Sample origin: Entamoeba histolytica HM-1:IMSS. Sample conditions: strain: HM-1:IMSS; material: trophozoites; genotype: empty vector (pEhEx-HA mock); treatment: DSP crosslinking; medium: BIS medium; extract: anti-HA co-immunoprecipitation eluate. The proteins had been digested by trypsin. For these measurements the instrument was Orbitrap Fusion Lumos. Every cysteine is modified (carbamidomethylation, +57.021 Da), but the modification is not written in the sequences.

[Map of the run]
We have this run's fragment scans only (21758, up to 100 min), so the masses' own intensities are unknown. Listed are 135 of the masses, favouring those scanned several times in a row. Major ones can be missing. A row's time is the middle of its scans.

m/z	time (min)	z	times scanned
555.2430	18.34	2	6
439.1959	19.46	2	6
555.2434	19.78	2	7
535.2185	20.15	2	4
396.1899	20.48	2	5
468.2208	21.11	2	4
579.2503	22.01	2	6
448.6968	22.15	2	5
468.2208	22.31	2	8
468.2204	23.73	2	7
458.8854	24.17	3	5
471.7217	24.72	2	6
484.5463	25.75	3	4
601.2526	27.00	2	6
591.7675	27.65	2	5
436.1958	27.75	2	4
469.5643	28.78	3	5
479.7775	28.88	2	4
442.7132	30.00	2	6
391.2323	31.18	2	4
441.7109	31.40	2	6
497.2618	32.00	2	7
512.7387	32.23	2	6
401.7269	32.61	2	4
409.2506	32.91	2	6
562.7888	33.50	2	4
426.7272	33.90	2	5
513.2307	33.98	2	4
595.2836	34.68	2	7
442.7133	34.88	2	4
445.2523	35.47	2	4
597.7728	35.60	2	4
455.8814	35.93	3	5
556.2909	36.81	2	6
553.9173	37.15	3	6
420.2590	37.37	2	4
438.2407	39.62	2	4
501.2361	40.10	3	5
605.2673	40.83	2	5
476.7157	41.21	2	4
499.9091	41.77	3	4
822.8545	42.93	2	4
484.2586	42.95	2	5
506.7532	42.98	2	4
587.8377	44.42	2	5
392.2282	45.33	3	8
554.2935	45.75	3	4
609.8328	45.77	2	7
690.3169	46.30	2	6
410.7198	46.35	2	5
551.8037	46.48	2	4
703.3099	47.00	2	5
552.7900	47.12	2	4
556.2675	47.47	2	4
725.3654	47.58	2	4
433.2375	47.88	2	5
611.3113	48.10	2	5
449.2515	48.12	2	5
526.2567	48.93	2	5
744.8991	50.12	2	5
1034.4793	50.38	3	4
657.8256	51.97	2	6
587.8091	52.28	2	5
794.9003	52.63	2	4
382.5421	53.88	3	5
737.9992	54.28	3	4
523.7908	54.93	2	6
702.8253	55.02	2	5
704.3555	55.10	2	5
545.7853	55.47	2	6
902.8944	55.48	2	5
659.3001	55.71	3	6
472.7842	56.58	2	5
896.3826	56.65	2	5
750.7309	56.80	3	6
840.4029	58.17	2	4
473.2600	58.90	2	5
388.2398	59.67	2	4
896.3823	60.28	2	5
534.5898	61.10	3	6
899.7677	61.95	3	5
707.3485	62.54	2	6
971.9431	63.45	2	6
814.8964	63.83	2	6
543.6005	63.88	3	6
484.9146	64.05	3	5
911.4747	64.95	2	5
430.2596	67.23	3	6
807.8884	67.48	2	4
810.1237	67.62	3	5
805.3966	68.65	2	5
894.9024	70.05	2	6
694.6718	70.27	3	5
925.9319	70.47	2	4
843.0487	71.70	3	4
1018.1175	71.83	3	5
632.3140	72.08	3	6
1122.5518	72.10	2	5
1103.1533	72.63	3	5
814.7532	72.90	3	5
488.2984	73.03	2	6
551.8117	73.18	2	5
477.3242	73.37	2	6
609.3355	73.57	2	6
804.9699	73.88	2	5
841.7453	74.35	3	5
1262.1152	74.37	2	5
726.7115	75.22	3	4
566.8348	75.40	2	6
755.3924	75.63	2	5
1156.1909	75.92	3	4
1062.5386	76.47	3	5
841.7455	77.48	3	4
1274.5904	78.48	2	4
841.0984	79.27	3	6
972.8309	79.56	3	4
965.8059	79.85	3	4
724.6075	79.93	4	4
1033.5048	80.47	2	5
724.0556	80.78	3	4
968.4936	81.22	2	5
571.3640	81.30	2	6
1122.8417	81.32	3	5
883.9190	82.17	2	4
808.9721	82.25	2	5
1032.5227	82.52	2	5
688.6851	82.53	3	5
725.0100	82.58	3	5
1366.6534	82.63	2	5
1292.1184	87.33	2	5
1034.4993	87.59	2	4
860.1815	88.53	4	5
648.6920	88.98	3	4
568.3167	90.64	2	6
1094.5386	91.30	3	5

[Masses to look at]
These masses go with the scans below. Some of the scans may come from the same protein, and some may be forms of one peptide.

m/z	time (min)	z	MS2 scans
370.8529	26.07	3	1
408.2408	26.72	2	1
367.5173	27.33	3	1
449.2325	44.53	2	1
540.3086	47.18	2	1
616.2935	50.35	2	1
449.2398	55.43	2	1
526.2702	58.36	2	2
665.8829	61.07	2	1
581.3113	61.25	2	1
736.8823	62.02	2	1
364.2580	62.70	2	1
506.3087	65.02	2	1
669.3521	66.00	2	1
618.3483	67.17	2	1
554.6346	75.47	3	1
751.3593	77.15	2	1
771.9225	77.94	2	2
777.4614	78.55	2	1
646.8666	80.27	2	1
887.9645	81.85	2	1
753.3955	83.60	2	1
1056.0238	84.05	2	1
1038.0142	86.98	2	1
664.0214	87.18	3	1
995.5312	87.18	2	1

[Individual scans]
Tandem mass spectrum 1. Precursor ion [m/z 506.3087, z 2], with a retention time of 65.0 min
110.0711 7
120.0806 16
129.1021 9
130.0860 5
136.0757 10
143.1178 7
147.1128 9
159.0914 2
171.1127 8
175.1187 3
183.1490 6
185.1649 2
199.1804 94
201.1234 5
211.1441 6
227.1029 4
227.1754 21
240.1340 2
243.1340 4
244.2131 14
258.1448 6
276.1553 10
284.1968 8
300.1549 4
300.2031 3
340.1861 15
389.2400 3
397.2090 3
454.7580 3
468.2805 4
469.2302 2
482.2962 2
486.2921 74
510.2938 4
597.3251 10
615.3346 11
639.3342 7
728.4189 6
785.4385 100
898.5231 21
Interpreted peaks: 147.1128 = y1, 276.1553 = y2, 389.2400 = y3, 486.2921 = y4, 615.3346 = y5, 728.4189 = y6, 785.4385 = y7, 898.5231 = y8, 227.1754 = b2, 284.1968 = b3, 129.1021 = y1-18, 130.0860 = y1-17, 258.1448 = y2-18, 468.2805 = y4-18, 597.3251 = y5-18, 199.1804 = a2, 143.1178 = int(LG-28), 171.1127 = int(LG), 183.1490 = int(PL-28), 211.1441 = int(PL), 227.1029 = int(EP), 243.1340 = int(LE), 300.1549 = int(GLE), 340.1861 = int(LEP), 397.2090 = int(GLEP), 469.2302 = int(EPLE)
Rank 1: LLGLEPLEK (confidence 99%)
Source protein: arginine--tRNA ligase (EHI_127020, C4LWX7)

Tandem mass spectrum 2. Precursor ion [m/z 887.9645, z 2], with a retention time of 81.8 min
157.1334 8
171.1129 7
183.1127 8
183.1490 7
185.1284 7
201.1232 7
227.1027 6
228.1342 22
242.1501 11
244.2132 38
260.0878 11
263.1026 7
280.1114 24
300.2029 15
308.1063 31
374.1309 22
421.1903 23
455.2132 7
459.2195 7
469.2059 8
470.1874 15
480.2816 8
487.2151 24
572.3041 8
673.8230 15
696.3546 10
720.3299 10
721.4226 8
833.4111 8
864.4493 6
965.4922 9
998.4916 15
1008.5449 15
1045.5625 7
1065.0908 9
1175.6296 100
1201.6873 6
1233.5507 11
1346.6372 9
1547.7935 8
Interpreted peaks: 480.2816 = y4, 721.4226 = y6, 965.4922 = y8, 1175.6296 = y10, 1547.7935 = y14, 228.1342 = b2, 487.2151 = b5, 469.2059 = b5-18, 470.1874 = b5-17, 459.2195 = a5, 260.0878 = int(SGD), 374.1309 = int(NSGD), 455.2132 = int(PIED), 696.3546 = int(PIEDLQ)
Rank 1: INSGDIPIEDLQSVFK (confidence 90%)
Source protein: rRNA biogenesis protein RRP5, putative (EHI_077270, C4M2T6)

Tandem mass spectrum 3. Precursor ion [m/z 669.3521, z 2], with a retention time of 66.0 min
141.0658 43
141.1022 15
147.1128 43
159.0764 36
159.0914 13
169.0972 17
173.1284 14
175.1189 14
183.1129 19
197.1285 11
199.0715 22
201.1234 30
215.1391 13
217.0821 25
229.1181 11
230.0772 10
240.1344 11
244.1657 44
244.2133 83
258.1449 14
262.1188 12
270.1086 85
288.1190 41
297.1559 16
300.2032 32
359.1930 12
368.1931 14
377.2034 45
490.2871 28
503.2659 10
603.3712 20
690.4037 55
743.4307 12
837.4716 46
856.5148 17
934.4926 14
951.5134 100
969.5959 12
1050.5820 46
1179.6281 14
Interpreted peaks: 147.1128 = y1, 377.2034 = y3, 490.2871 = y4, 603.3712 = y5, 690.4037 = y6, 837.4716 = y7, 951.5134 = y8, 1050.5820 = y9, 1179.6281 = y10, 159.0764 = b2, 288.1190 = b3, 258.1449 = y2-18, 359.1930 = y3-18, 934.4926 = y8-17, 141.0658 = b2-18, 270.1086 = b3-18, 173.1284 = int(SL-28), 183.1129 = int(SL-18), 197.1285 = int(LT-18), 199.0715 = int(SE-18), 201.1234 = int(SL), 215.1391 = int(LT), 217.0821 = int(SE), 229.1181 = int(EV), 262.1188 = int(NF)
Rank 1: ASEVNFSLLTEK (confidence 99%)
Source protein: arginine--tRNA ligase (EHI_127020, C4LWX7)

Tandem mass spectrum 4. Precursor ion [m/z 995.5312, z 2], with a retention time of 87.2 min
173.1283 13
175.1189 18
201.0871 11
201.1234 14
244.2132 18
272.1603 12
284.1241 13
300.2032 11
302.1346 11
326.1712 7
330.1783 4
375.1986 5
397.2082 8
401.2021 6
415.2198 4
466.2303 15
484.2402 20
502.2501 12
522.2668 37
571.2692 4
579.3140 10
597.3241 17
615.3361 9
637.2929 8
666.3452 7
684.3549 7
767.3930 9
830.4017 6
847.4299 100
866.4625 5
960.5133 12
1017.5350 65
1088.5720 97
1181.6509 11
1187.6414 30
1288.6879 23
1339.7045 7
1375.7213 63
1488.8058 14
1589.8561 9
Interpreted peaks: 175.1189 = y1, 375.1986 = y3, 522.2668 = y4, 637.2929 = y5, 847.4299 = y7, 960.5133 = y8, 1017.5350 = y9, 1088.5720 = y10, 1187.6414 = y11, 1288.6879 = y12, 1375.7213 = y13, 1488.8058 = y14, 1589.8561 = y15, 201.1234 = b2, 272.1603 = b3, 401.2021 = b4, 502.2501 = b5, 615.3361 = b6, 830.4017 = y7-17, 484.2402 = b5-18, 597.3241 = b6-18, 684.3549 = b7-18, 173.1283 = a2, 201.0871 = int(AE), 284.1241 = int(AET-18), 302.1346 = int(AET), 326.1712 = int(PID), 415.2198 = int(IAET)
Rank 1: SIAETISTVAGIPIDFAER (confidence 99%)
Source protein: arginine--tRNA ligase (EHI_127020, C4LWX7)

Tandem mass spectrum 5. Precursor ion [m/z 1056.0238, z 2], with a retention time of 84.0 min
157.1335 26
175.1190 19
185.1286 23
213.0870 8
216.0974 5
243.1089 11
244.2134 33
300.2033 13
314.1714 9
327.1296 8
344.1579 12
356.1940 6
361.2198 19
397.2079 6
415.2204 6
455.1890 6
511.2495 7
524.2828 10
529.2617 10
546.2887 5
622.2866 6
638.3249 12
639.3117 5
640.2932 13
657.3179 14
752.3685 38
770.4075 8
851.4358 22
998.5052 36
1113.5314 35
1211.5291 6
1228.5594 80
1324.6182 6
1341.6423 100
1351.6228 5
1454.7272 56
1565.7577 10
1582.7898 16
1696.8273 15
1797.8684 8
Interpreted peaks: 175.1190 = y1, 361.2198 = y3, 524.2828 = y4, 638.3249 = y5, 752.3685 = y6, 851.4358 = y7, 1228.5594 = y10, 1341.6423 = y11, 1454.7272 = y12, 1582.7898 = y13, 1696.8273 = y14, 1797.8684 = y15, 185.1286 = b2, 314.1714 = b3, 415.2204 = b4, 529.2617 = b5, 657.3179 = b6, 770.4075 = b7, 1211.5291 = y10-17, 1324.6182 = y11-17, 1565.7577 = y13-17, 397.2079 = b4-18, 511.2495 = b5-18, 639.3117 = b6-18, 640.2932 = b6-17, 157.1335 = a2, 216.0974 = int(TN), 243.1089 = int(NQ), 344.1579 = int(TNQ), 356.1940 = int(NQL)
Rank 1: ALETNQLLDDFVNNYSVR (confidence 99%)
Source protein: SPRY domain protein (EHI_161890, C4M6N2)

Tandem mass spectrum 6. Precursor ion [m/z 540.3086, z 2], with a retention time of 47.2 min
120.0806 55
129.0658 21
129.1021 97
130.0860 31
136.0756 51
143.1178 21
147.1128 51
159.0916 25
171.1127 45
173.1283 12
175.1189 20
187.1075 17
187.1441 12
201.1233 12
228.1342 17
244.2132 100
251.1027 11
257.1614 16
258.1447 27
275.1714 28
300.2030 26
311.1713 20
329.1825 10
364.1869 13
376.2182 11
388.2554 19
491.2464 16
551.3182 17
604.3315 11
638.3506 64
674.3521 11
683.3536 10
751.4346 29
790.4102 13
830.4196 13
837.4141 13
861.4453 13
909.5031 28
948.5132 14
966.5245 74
Interpreted peaks: 147.1128 = y1, 275.1714 = y2, 388.2554 = y3, 551.3182 = y4, 638.3506 = y5, 751.4346 = y6, 376.2182 = y6(2+), 909.5031 = y8, 966.5245 = y9, 171.1127 = b2, 228.1342 = b3, 329.1825 = b4, 129.1021 = y1-18, 130.0860 = y1-17, 257.1614 = y2-18, 258.1447 = y2-17, 948.5132 = y9-18, 311.1713 = b4-18, 674.3521 = b7-18, 143.1178 = a2, 173.1283 = int(IS-28), 201.1233 = int(IS), 251.1027 = int(SY), 364.1869 = int(ISY), 136.0756 = imm(Y)
Rank 1: LGGTISYIQK (confidence 99%)
Source protein: SPRY domain protein (EHI_161890, C4M6N2)

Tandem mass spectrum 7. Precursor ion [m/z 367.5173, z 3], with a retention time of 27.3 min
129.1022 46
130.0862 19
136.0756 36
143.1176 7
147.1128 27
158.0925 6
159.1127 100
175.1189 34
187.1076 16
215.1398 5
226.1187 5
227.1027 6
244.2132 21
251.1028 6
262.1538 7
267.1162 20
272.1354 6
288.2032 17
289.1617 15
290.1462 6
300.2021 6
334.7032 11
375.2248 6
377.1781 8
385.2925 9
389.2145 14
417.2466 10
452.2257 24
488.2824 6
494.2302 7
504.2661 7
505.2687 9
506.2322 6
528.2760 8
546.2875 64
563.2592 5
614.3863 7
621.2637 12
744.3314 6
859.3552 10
Interpreted peaks: 175.1189 = y1, 289.1617 = y2, 452.2257 = y3, 744.3314 = y5, 859.3552 = y6, 494.2302 = y7(2+), 158.0925 = y1-17, 272.1354 = y2-17, 563.2592 = y4-18, 136.0756 = imm(Y)
Rank 1: IKDYEYNR (confidence 99%)
Source protein: arginine--tRNA ligase (EHI_127020, C4LWX7)

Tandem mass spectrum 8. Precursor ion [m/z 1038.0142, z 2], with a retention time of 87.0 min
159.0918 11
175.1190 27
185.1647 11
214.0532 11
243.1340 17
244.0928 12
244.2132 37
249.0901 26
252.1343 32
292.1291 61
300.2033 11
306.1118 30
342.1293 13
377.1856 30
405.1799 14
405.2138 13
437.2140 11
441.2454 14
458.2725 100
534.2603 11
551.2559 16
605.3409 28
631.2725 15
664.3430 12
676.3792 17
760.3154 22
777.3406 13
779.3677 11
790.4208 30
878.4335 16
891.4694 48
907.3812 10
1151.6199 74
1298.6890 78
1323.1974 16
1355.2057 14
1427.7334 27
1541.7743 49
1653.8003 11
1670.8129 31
Interpreted peaks: 175.1190 = y1, 458.2725 = y4, 605.3409 = y5, 676.3792 = y6, 790.4208 = y7, 891.4694 = y8, 1151.6199 = y10, 1298.6890 = y11, 1427.7334 = y12, 1541.7743 = y13, 1670.8129 = y14, 292.1291 = b3, 405.2138 = b4, 534.2603 = b5, 777.3406 = b7, 441.2454 = y4-17, 1653.8003 = y14-17, 631.2725 = b6-17, 760.3154 = b7-17, 907.3812 = b8-17, 243.1340 = int(LE), 244.0928 = int(EN)
Rank 1: SGFLENEFIFTNAFPSVR (confidence 99%)
Source protein: SPRY domain protein (EHI_161890, C4M6N2)

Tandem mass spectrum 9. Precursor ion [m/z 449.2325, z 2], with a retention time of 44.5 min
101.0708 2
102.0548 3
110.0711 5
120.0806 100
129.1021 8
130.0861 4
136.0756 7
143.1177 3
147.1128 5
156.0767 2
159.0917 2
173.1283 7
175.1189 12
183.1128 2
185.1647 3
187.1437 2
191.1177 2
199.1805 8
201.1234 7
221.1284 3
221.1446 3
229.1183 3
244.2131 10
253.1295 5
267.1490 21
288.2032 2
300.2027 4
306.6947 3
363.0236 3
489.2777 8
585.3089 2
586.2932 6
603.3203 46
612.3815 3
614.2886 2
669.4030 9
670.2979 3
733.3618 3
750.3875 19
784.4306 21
Interpreted peaks: 175.1189 = y1, 288.2032 = y2, 489.2777 = y4, 603.3203 = y5, 750.3875 = y6, 585.3089 = y5-18, 586.2932 = y5-17, 733.3618 = y6-17, 267.1490 = a2, 120.0806 = imm(F)
Rank 1: FFNSNIR (confidence 99%)
Source protein: rRNA biogenesis protein RRP5, putative (EHI_077270, C4M2T6)

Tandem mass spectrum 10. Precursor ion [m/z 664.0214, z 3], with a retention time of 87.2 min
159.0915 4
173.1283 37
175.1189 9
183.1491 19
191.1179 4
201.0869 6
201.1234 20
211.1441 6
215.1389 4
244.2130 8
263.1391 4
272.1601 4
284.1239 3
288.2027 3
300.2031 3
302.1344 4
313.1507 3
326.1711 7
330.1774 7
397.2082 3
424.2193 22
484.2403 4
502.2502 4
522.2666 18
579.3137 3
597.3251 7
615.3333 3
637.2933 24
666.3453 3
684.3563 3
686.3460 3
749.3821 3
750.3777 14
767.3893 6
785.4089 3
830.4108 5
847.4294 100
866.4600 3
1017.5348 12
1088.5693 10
The same neutral mass as scan 4, at another charge and at about the same time. Recurring here: scan 4's b5, b6, y1, y4, y5, y7, y9 and y10.
Interpreted peaks: 175.1189 = y1, 522.2666 = y4, 637.2933 = y5, 750.3777 = y6, 847.4294 = y7, 424.2193 = y7(2+), 1017.5348 = y9, 1088.5693 = y10, 201.1234 = b2, 272.1601 = b3, 502.2502 = b5, 615.3333 = b6, 830.4108 = y7-17, 484.2403 = b5-18, 597.3251 = b6-18, 684.3563 = b7-18, 785.4089 = b8-18, 173.1283 = a2, 183.1491 = int(IP-28), 201.0869 = int(AE), 211.1441 = int(IP), 215.1389 = int(TI), 284.1239 = int(AET-18), 302.1344 = int(AET), 326.1711 = int(PID)
Rank 1: SIAETISTVAGIPIDFAER (confidence 99%)
Source protein: arginine--tRNA ligase (EHI_127020, C4LWX7)

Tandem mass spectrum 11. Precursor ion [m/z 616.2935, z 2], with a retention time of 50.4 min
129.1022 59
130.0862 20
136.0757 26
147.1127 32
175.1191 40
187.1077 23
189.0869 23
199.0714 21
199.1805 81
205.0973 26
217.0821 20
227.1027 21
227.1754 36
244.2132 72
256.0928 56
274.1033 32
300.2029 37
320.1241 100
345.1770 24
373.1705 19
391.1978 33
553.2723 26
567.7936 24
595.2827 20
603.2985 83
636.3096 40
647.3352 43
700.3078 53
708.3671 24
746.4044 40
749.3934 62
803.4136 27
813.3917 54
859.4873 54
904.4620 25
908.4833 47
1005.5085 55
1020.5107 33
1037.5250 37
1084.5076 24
Interpreted peaks: 175.1191 = y1, 553.2723 = y4, 700.3078 = y5, 813.3917 = y6, 1084.5076 = y9, 205.0973 = b2, 320.1241 = b3, 636.3096 = y5-64, 749.3934 = y6-64, 1020.5107 = y9-64, 136.0757 = imm(Y)
Rank 1: FGDVIM(ox)NTYR (confidence 99%)
Source protein: arginine--tRNA ligase (EHI_127020, C4LWX7)
Likely also present: LLTTSLPEETK [z=2] - 147.1127 = y1, 227.1754 = b2, 603.2985 = y5, 803.4136 = y7, 904.4620 = y8, 1005.5085 = y9

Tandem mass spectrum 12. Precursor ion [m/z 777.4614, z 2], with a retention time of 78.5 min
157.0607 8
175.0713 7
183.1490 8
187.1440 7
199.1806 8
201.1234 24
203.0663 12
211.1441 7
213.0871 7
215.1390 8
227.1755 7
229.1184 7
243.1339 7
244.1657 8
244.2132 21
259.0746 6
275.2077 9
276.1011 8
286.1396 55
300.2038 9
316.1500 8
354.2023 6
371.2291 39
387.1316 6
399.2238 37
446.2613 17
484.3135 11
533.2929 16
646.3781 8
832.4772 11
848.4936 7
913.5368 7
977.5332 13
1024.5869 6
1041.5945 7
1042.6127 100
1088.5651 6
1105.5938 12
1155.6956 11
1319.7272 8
Interpreted peaks: 446.2613 = y4, 533.2929 = y5, 646.3781 = y6, 832.4772 = y8, 1042.6127 = y10, 1155.6956 = y11, 286.1396 = b3, 399.2238 = b4, 371.2291 = a4, 183.1490 = int(IP-28), 199.1806 = int(II-28), 201.1234 = int(LS), 211.1441 = int(IP), 227.1755 = int(II), 229.1184 = int(DI)
Rank 1: LGDIIPLSVISPTTK (confidence 99%)
Source protein: rRNA biogenesis protein RRP5, putative (EHI_077270, C4M2T6)

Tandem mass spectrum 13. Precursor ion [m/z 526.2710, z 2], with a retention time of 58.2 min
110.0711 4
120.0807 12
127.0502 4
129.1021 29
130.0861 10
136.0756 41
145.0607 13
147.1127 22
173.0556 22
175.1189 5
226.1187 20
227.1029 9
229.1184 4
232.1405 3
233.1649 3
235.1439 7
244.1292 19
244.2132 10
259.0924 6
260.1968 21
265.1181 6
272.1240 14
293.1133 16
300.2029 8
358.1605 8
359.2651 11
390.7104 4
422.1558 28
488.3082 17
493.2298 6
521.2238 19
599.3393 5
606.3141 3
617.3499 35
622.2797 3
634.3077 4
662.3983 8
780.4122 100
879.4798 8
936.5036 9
Interpreted peaks: 147.1127 = y1, 260.1968 = y2, 259.0924 = b2, 422.1558 = b3, 129.1021 = y1-18, 130.0861 = y1-17, 136.0756 = imm(Y)
Rank 1: EEYEQIIK (confidence 50%)
Source protein: Uncharacterized protein (EHI_152940, C4LS87), if the peptide is right

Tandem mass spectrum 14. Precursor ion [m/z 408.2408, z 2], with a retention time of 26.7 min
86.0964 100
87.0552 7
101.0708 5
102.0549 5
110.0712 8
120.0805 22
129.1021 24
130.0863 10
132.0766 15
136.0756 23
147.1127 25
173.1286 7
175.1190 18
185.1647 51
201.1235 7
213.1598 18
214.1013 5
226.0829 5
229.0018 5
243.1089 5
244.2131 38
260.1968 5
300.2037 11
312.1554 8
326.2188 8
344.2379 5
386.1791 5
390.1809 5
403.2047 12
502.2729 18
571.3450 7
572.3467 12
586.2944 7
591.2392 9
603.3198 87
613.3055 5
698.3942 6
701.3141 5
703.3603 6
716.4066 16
Interpreted peaks: 175.1190 = y1, 403.2047 = y3, 502.2729 = y4, 603.3198 = y5, 716.4066 = y6, 213.1598 = b2, 386.1791 = y3-17, 586.2944 = y5-17, 698.3942 = y6-18, 185.1647 = a2, 173.1286 = int(TV-28), 201.1235 = int(TV), 86.0964 = imm(L/I), 87.0552 = imm(N)
Rank 1: VLTVNNR (confidence 99%)
Source protein: rRNA biogenesis protein RRP5, putative (EHI_077270, C4M2T6)

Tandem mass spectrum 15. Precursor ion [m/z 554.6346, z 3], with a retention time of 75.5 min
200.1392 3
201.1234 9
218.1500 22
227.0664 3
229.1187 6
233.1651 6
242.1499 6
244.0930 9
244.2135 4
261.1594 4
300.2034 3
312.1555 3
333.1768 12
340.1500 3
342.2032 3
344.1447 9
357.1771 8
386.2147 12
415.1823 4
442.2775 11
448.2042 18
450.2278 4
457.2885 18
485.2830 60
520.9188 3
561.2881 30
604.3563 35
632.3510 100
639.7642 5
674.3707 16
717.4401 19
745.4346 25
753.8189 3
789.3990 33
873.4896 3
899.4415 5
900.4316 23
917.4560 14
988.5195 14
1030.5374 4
Interpreted peaks: 218.1500 = y2, 333.1768 = y3, 448.2042 = y4, 561.2881 = y5, 674.3707 = y6, 789.3990 = y7, 917.4560 = y8, 1030.5374 = y9, 386.2147 = b4, 485.2830 = b5, 632.3510 = b6, 745.4346 = b7, 873.4896 = b8, 988.5195 = b9, 200.1392 = y2-18, 201.1234 = y2-17, 899.4415 = y8-18, 900.4316 = y8-17, 450.2278 = y8-18(2+), 457.2885 = a5, 604.3563 = a6, 717.4401 = a7, 229.1187 = int(DI), 233.1651 = int(FL-28), 242.1499 = int(LQ), 244.0930 = int(QD), 261.1594 = int(FL), 342.2032 = int(DIL), 344.1447 = int(LDD), 357.1771 = int(LQD), 415.1823 = int(LDDA)
Rank 1: RGTAVFLQDILDDAK (confidence 99%)
Source protein: arginine--tRNA ligase (EHI_127020, C4LWX7)

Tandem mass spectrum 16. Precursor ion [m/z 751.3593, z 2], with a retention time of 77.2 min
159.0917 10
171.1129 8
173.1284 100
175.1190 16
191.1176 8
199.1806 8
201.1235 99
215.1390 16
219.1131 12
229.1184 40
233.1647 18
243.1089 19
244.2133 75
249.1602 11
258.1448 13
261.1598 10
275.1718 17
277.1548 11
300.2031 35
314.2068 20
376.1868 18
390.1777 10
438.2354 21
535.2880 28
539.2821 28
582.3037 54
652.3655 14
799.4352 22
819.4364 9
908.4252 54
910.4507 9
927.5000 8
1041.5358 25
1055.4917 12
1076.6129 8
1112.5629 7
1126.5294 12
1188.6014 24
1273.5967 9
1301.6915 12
Interpreted peaks: 175.1190 = y1, 582.3037 = y4, 908.4252 = y7, 1055.4917 = y8, 1126.5294 = y9, 1273.5967 = y10, 229.1184 = b2, 376.1868 = b3, 201.1235 = a2
Rank 1: VEFAFPNDPFYR (confidence 99%)
Source protein: Vacuolar protein sorting-associated protein 45B, putative (EHI_151710, A0A8U0WPQ3)
Likely also present: SILFNQFLTYQK [z=2] - 275.1718 = y2, 314.2068 = b3, 438.2354 = y3, 539.2821 = y4, 652.3655 = y5, 799.4352 = y6, 1041.5358 = y8, 1188.6014 = y9, 1301.6915 = y10

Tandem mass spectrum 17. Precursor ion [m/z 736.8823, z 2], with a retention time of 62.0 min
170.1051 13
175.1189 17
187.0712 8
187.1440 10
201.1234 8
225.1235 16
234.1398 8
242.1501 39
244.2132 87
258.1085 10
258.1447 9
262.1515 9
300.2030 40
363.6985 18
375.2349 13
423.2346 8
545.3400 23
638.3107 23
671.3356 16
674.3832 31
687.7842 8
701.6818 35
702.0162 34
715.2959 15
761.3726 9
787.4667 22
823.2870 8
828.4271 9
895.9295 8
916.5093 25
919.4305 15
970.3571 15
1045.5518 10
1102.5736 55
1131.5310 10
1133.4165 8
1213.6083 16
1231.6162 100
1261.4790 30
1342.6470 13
Interpreted peaks: 175.1189 = y1, 262.1515 = y2, 375.2349 = y3, 545.3400 = y5, 674.3832 = y6, 787.4667 = y7, 916.5093 = y8, 1045.5518 = y9, 1102.5736 = y10, 1231.6162 = y11, 242.1501 = b2, 1213.6083 = y11-18, 1342.6470 = y12-17, 671.3356 = y12-18(2+), 225.1235 = b2-17, 187.0712 = int(EG), 201.1234 = int(IS), 258.1085 = int(QE)
Rank 1: IQEGEEIEGIISR (confidence 99%)
Source protein: rRNA biogenesis protein RRP5, putative (EHI_077270, C4M2T6)

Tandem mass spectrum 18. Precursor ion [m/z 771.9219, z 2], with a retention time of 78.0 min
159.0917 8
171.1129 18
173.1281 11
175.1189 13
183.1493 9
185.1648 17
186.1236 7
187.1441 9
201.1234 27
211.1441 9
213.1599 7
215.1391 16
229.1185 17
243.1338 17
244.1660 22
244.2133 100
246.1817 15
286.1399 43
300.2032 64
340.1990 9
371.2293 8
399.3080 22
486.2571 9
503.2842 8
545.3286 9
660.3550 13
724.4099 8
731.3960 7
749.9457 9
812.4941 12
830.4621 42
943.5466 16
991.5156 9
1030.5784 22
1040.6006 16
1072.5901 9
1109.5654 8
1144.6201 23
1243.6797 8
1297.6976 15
Interpreted peaks: 244.1660 = y2, 545.3286 = y5, 660.3550 = y6, 830.4621 = y8, 943.5466 = y9, 1030.5784 = y10, 1144.6201 = y11, 171.1129 = b2, 286.1399 = b3, 371.2293 = int(SLGI)
Rank 1: GIDLNSLGIDLSTPK (confidence 99%)
Source protein: NOT2/NOT3/NOT5 C-terminal domain-containing protein (EHI_044180, C4M790)

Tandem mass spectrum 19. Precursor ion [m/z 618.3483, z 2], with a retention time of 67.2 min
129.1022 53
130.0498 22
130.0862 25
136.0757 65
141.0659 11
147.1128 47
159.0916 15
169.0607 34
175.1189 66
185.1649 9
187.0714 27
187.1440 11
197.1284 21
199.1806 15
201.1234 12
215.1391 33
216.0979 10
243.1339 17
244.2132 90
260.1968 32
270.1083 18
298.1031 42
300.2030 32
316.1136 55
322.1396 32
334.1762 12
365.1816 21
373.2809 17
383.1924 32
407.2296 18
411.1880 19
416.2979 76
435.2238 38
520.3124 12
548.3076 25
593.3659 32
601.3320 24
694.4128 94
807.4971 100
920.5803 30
Interpreted peaks: 147.1128 = y1, 260.1968 = y2, 373.2809 = y3, 593.3659 = y5, 694.4128 = y6, 807.4971 = y7, 920.5803 = y8, 187.0714 = b2, 316.1136 = b3, 129.1022 = y1-18, 130.0862 = y1-17, 169.0607 = b2-18, 298.1031 = b3-18, 411.1880 = b4-18, 187.1440 = int(LT-28), 197.1284 = int(LT-18), 215.1391 = int(LT), 243.1339 = int(EI), 322.1396 = int(TGY), 334.1762 = int(GYI), 435.2238 = int(LTGY), 136.0757 = imm(Y)
Rank 1: EGEILTGYIIK (confidence 99%)
Source protein: rRNA biogenesis protein RRP5, putative (EHI_077270, C4M2T6)

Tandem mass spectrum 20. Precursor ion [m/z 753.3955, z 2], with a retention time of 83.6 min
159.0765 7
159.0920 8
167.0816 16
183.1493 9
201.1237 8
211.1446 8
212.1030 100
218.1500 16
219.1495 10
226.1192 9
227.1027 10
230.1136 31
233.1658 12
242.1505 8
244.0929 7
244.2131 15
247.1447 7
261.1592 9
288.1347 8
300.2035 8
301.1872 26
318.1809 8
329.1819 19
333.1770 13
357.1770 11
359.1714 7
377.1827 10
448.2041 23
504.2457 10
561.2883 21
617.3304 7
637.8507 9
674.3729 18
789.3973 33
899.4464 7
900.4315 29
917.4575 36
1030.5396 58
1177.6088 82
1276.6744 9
Against scan 15, the neutral mass is about 156.11 Da lighter. Shared peaks include that scan's y2, y3, y4, y5, y6, y7, y8 and y9. Shifted by that mass: that scan's b4 to 230.1136 (b3 here), b5 to 329.1819 (b4 here).
Interpreted peaks: 218.1500 = y2, 333.1770 = y3, 448.2041 = y4, 561.2883 = y5, 674.3729 = y6, 789.3973 = y7, 917.4575 = y8, 1030.5396 = y9, 1177.6088 = y10, 1276.6744 = y11, 159.0765 = b2, 230.1136 = b3, 329.1819 = b4, 201.1237 = y2-17, 899.4464 = y8-18, 900.4315 = y8-17, 212.1030 = b3-18, 301.1872 = a4, 219.1495 = int(VF-28), 233.1658 = int(FL-28), 242.1505 = int(LQ), 244.0929 = int(QD), 247.1447 = int(VF), 261.1592 = int(FL), 318.1809 = int(AVF), 357.1770 = int(LQD), 504.2457 = int(FLQD)
Rank 1: GTAVFLQDILDDAK (confidence 99%)
Source protein: arginine--tRNA ligase (EHI_127020, C4LWX7)

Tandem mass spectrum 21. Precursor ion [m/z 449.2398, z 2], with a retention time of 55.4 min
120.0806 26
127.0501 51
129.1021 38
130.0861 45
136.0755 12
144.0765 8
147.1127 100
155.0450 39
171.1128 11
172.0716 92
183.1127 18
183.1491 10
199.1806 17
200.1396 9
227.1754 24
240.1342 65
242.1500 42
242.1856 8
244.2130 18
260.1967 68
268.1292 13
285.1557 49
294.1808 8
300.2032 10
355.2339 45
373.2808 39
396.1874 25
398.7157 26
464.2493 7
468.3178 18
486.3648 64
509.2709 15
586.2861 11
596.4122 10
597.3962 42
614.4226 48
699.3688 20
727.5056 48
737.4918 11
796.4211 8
Interpreted peaks: 147.1127 = y1, 294.1808 = y2, 586.2861 = y4, 699.3688 = y5, 796.4211 = y6, 398.7157 = y6(2+), 129.1021 = y1-18, 130.0861 = y1-17, 171.1128 = a2, 120.0806 = imm(F), 136.0755 = imm(Y)
Rank 1: TPLEYFK (confidence 99%)
Source protein: rRNA biogenesis protein RRP5, putative (EHI_077270, C4M2T6)

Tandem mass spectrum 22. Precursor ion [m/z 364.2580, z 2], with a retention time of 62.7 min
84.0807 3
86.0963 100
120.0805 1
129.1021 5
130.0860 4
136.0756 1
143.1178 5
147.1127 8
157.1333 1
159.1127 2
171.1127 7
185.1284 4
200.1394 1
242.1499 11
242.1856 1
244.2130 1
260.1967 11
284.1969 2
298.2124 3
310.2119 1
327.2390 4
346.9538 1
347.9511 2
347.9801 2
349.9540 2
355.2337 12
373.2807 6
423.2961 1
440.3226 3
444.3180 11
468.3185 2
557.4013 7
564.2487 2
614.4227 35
Interpreted peaks: 147.1127 = y1, 260.1967 = y2, 373.2807 = y3, 444.3180 = y4, 557.4013 = y5, 614.4227 = y6, 171.1127 = b2, 284.1969 = b3, 355.2337 = b4, 468.3185 = b5, 129.1021 = y1-18, 130.0860 = y1-17, 242.1856 = y2-18, 143.1178 = a2, 327.2390 = a4, 440.3226 = a5, 157.1333 = int(IA-28), 185.1284 = int(IA), 242.1499 = int(GIA), 298.2124 = int(IAL), 84.0807 = imm(K-17), 86.0963 = imm(L/I)
Rank 1: LGIALLK (confidence 99%)
Source protein: arginine--tRNA ligase (EHI_127020, C4LWX7)

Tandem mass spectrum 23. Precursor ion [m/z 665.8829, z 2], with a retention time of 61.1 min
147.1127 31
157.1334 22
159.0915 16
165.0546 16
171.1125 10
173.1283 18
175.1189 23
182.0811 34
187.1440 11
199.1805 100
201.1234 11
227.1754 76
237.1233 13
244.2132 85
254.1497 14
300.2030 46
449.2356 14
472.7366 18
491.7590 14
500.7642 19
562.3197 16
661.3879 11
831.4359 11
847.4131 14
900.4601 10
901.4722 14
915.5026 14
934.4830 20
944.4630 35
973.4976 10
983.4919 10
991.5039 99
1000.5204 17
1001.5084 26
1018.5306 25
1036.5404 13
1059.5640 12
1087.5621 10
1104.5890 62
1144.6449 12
Interpreted peaks: 147.1127 = y1, 449.2356 = y4, 562.3197 = y5, 661.3879 = y6, 934.4830 = y9, 991.5039 = y10, 1104.5890 = y11, 227.1754 = b2, 973.4976 = y10-18, 1087.5621 = y11-17, 199.1805 = a2, 171.1125 = int(IG)
Rank 1: ILIGGTDVLNSTK (confidence 99%)
Source protein: Vacuolar protein sorting-associated protein 45B, putative (EHI_151710, A0A8U0WPQ3)

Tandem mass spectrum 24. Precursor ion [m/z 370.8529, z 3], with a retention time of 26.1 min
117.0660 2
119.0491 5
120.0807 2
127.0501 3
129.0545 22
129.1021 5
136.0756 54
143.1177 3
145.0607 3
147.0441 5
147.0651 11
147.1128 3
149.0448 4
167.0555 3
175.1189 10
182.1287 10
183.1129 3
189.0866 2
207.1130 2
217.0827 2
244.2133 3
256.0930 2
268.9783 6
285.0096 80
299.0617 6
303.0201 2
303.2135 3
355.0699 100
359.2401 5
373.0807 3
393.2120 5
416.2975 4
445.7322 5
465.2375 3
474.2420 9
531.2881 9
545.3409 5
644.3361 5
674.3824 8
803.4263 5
Interpreted peaks: 175.1189 = y1, 303.2135 = y2, 416.2975 = y3, 545.3409 = y4, 674.3824 = y5, 803.4263 = y6, 445.7322 = y7(2+), 474.2420 = y8(2+), 393.2120 = y6-18(2+), 465.2375 = y8-18(2+), 136.0756 = imm(Y)
Rank 1: YGSEEELKR (confidence 99%)
Source protein: arginine--tRNA ligase (EHI_127020, C4LWX7)

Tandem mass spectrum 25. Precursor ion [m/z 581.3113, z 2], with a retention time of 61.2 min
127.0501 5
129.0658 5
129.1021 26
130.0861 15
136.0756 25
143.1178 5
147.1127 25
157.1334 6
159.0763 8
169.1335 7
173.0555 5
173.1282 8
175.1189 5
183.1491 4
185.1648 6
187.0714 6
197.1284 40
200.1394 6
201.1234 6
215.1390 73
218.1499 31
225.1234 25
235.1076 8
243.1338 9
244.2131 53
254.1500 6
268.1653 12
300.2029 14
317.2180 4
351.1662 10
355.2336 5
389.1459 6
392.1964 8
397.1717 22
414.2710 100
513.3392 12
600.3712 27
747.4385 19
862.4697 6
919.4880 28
Interpreted peaks: 147.1127 = y1, 218.1499 = y2, 317.2180 = y3, 414.2710 = y4, 513.3392 = y5, 600.3712 = y6, 747.4385 = y7, 862.4697 = y8, 919.4880 = y9, 243.1338 = b2, 129.1021 = y1-18, 130.0861 = y1-17, 200.1394 = y2-18, 201.1234 = y2-17, 225.1234 = b2-18, 397.1717 = b4-18, 215.1390 = a2, 169.1335 = int(VP-28), 173.0555 = int(GD), 197.1284 = int(VP), 235.1076 = int(FS), 268.1653 = int(PVA)
Rank 1: ELGDFSVPVAK (confidence 99%)
Source protein: arginine--tRNA ligase (EHI_127020, C4LWX7)

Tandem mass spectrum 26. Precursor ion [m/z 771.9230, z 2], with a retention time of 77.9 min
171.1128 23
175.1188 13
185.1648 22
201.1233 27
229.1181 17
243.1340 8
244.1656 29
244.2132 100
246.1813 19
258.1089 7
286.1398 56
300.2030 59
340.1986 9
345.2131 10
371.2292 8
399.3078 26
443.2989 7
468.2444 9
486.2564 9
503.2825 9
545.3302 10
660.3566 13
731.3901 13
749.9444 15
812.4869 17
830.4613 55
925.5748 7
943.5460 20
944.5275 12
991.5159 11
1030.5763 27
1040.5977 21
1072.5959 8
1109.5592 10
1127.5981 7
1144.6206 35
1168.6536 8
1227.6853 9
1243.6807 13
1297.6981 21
The same precursor as scan 18 and at about the same time. Recurring here: that scan's b3, y2, y5, y6, y8, y9, y10 and y11.
Interpreted peaks: 244.1656 = y2, 345.2131 = y3, 545.3302 = y5, 660.3566 = y6, 830.4613 = y8, 943.5460 = y9, 1030.5763 = y10, 1144.6206 = y11, 171.1128 = b2, 286.1398 = b3, 1127.5981 = y11-17, 371.2292 = int(SLGI)
Rank 1: GIDLNSLGIDLSTPK (confidence 99%)
Source protein: NOT2/NOT3/NOT5 C-terminal domain-containing protein (EHI_044180, C4M790)

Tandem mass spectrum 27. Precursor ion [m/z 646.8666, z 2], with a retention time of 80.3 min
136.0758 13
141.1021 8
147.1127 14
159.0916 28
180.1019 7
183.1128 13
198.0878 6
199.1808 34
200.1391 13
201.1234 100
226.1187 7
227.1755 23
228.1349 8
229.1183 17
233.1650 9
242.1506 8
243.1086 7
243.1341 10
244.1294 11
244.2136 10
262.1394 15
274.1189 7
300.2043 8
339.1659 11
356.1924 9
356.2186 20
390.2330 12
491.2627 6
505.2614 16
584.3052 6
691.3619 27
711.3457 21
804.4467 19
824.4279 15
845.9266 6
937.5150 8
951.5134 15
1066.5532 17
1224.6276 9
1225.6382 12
Interpreted peaks: 147.1127 = y1, 491.2627 = y4, 711.3457 = y6, 824.4279 = y7, 937.5150 = y8, 1066.5532 = y9, 227.1755 = b2, 356.2186 = b3, 200.1391 = y2-18, 201.1234 = y2-17, 199.1808 = a2, 243.1341 = int(LE), 274.1189 = int(SW), 136.0758 = imm(Y), 159.0916 = imm(W)
Rank 1: ILELLGYSWAK (confidence 99%)
Source protein: arginine--tRNA ligase (EHI_127020, C4LWX7)
Likely also present: DLQNLQSWFISVDKDK [z=3] - 229.1183 = b2, 262.1394 = y2, 390.2330 = y3, 505.2614 = y4, 584.3052 = b5, 691.3619 = y6, 804.4467 = y7, 951.5134 = y8, 1224.6276 = y10

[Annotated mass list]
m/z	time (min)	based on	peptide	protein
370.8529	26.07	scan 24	YGSEEELKR	arginine--tRNA ligase (C4LWX7)
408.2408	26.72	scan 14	VLTVNNR	rRNA biogenesis protein RRP5, putative (C4M2T6)
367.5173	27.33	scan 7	IKDYEYNR	arginine--tRNA ligase (C4LWX7)
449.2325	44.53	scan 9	FFNSNIR	rRNA biogenesis protein RRP5, putative (C4M2T6)
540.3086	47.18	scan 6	LGGTISYIQK	SPRY domain protein (C4M6N2)
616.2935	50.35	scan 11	FGDVIM(ox)NTYR	arginine--tRNA ligase (C4LWX7)
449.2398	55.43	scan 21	TPLEYFK	rRNA biogenesis protein RRP5, putative (C4M2T6)
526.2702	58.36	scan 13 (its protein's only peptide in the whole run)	EEYEQIIK (only a guess)	Uncharacterized protein (C4LS87), if the peptide is right (rests on one peptide)
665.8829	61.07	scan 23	ILIGGTDVLNSTK	Vacuolar protein sorting-associated protein 45B, putative (A0A8U0WPQ3)
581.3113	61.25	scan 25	ELGDFSVPVAK	arginine--tRNA ligase (C4LWX7)
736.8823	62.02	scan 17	IQEGEEIEGIISR	rRNA biogenesis protein RRP5, putative (C4M2T6)
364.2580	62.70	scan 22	LGIALLK	arginine--tRNA ligase (C4LWX7)
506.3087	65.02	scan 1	LLGLEPLEK	arginine--tRNA ligase (C4LWX7)
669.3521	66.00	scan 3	ASEVNFSLLTEK	arginine--tRNA ligase (C4LWX7)
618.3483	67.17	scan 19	EGEILTGYIIK	rRNA biogenesis protein RRP5, putative (C4M2T6)
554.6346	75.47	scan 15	RGTAVFLQDILDDAK	arginine--tRNA ligase (C4LWX7)
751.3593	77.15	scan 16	VEFAFPNDPFYR	Vacuolar protein sorting-associated protein 45B, putative (A0A8U0WPQ3)
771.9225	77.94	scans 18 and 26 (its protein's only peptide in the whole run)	GIDLNSLGIDLSTPK	NOT2/NOT3/NOT5 C-terminal domain-containing protein (C4M790) (rests on one peptide)
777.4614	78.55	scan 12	LGDIIPLSVISPTTK	rRNA biogenesis protein RRP5, putative (C4M2T6)
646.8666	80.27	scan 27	ILELLGYSWAK	arginine--tRNA ligase (C4LWX7)
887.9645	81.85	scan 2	INSGDIPIEDLQSVFK	rRNA biogenesis protein RRP5, putative (C4M2T6)
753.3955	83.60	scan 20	GTAVFLQDILDDAK	arginine--tRNA ligase (C4LWX7)
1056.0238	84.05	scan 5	ALETNQLLDDFVNNYSVR	SPRY domain protein (C4M6N2)
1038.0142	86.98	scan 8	SGFLENEFIFTNAFPSVR	SPRY domain protein (C4M6N2)
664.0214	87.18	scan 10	SIAETISTVAGIPIDFAER	arginine--tRNA ligase (C4LWX7)
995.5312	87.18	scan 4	SIAETISTVAGIPIDFAER	arginine--tRNA ligase (C4LWX7)

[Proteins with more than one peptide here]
- Scans 1, 3, 4, 7, 10, 11, 15, 20, 22, 24, 25 and 27: 11 peptides of arginine--tRNA ligase (EHI_127020, C4LWX7). These scans cover residues 8-26, 35-45, 180-188, 298-304, 350-360, 377-391, 435-442, 477-488, 500-509 and 564-572 of its 573 residues.
- Scans 2, 9, 12, 14, 17, 19 and 21: 7 peptides of rRNA biogenesis protein RRP5, putative (EHI_077270, C4M2T6). These scans cover residues 93-107, 306-312, 428-443, 452-458, 990-1002, 1168-1178 and 1275-1281 of its 1710 residues.
- Scans 5, 6 and 8: 3 peptides of SPRY domain protein (EHI_161890, C4M6N2). These scans cover residues 65-82, 414-431 and 486-495 of its 1034 residues.
- Scans 16 and 23: 2 peptides of Vacuolar protein sorting-associated protein 45B, putative (EHI_151710, A0A8U0WPQ3). These scans cover residues 254-265 and 520-532 of its 542 residues.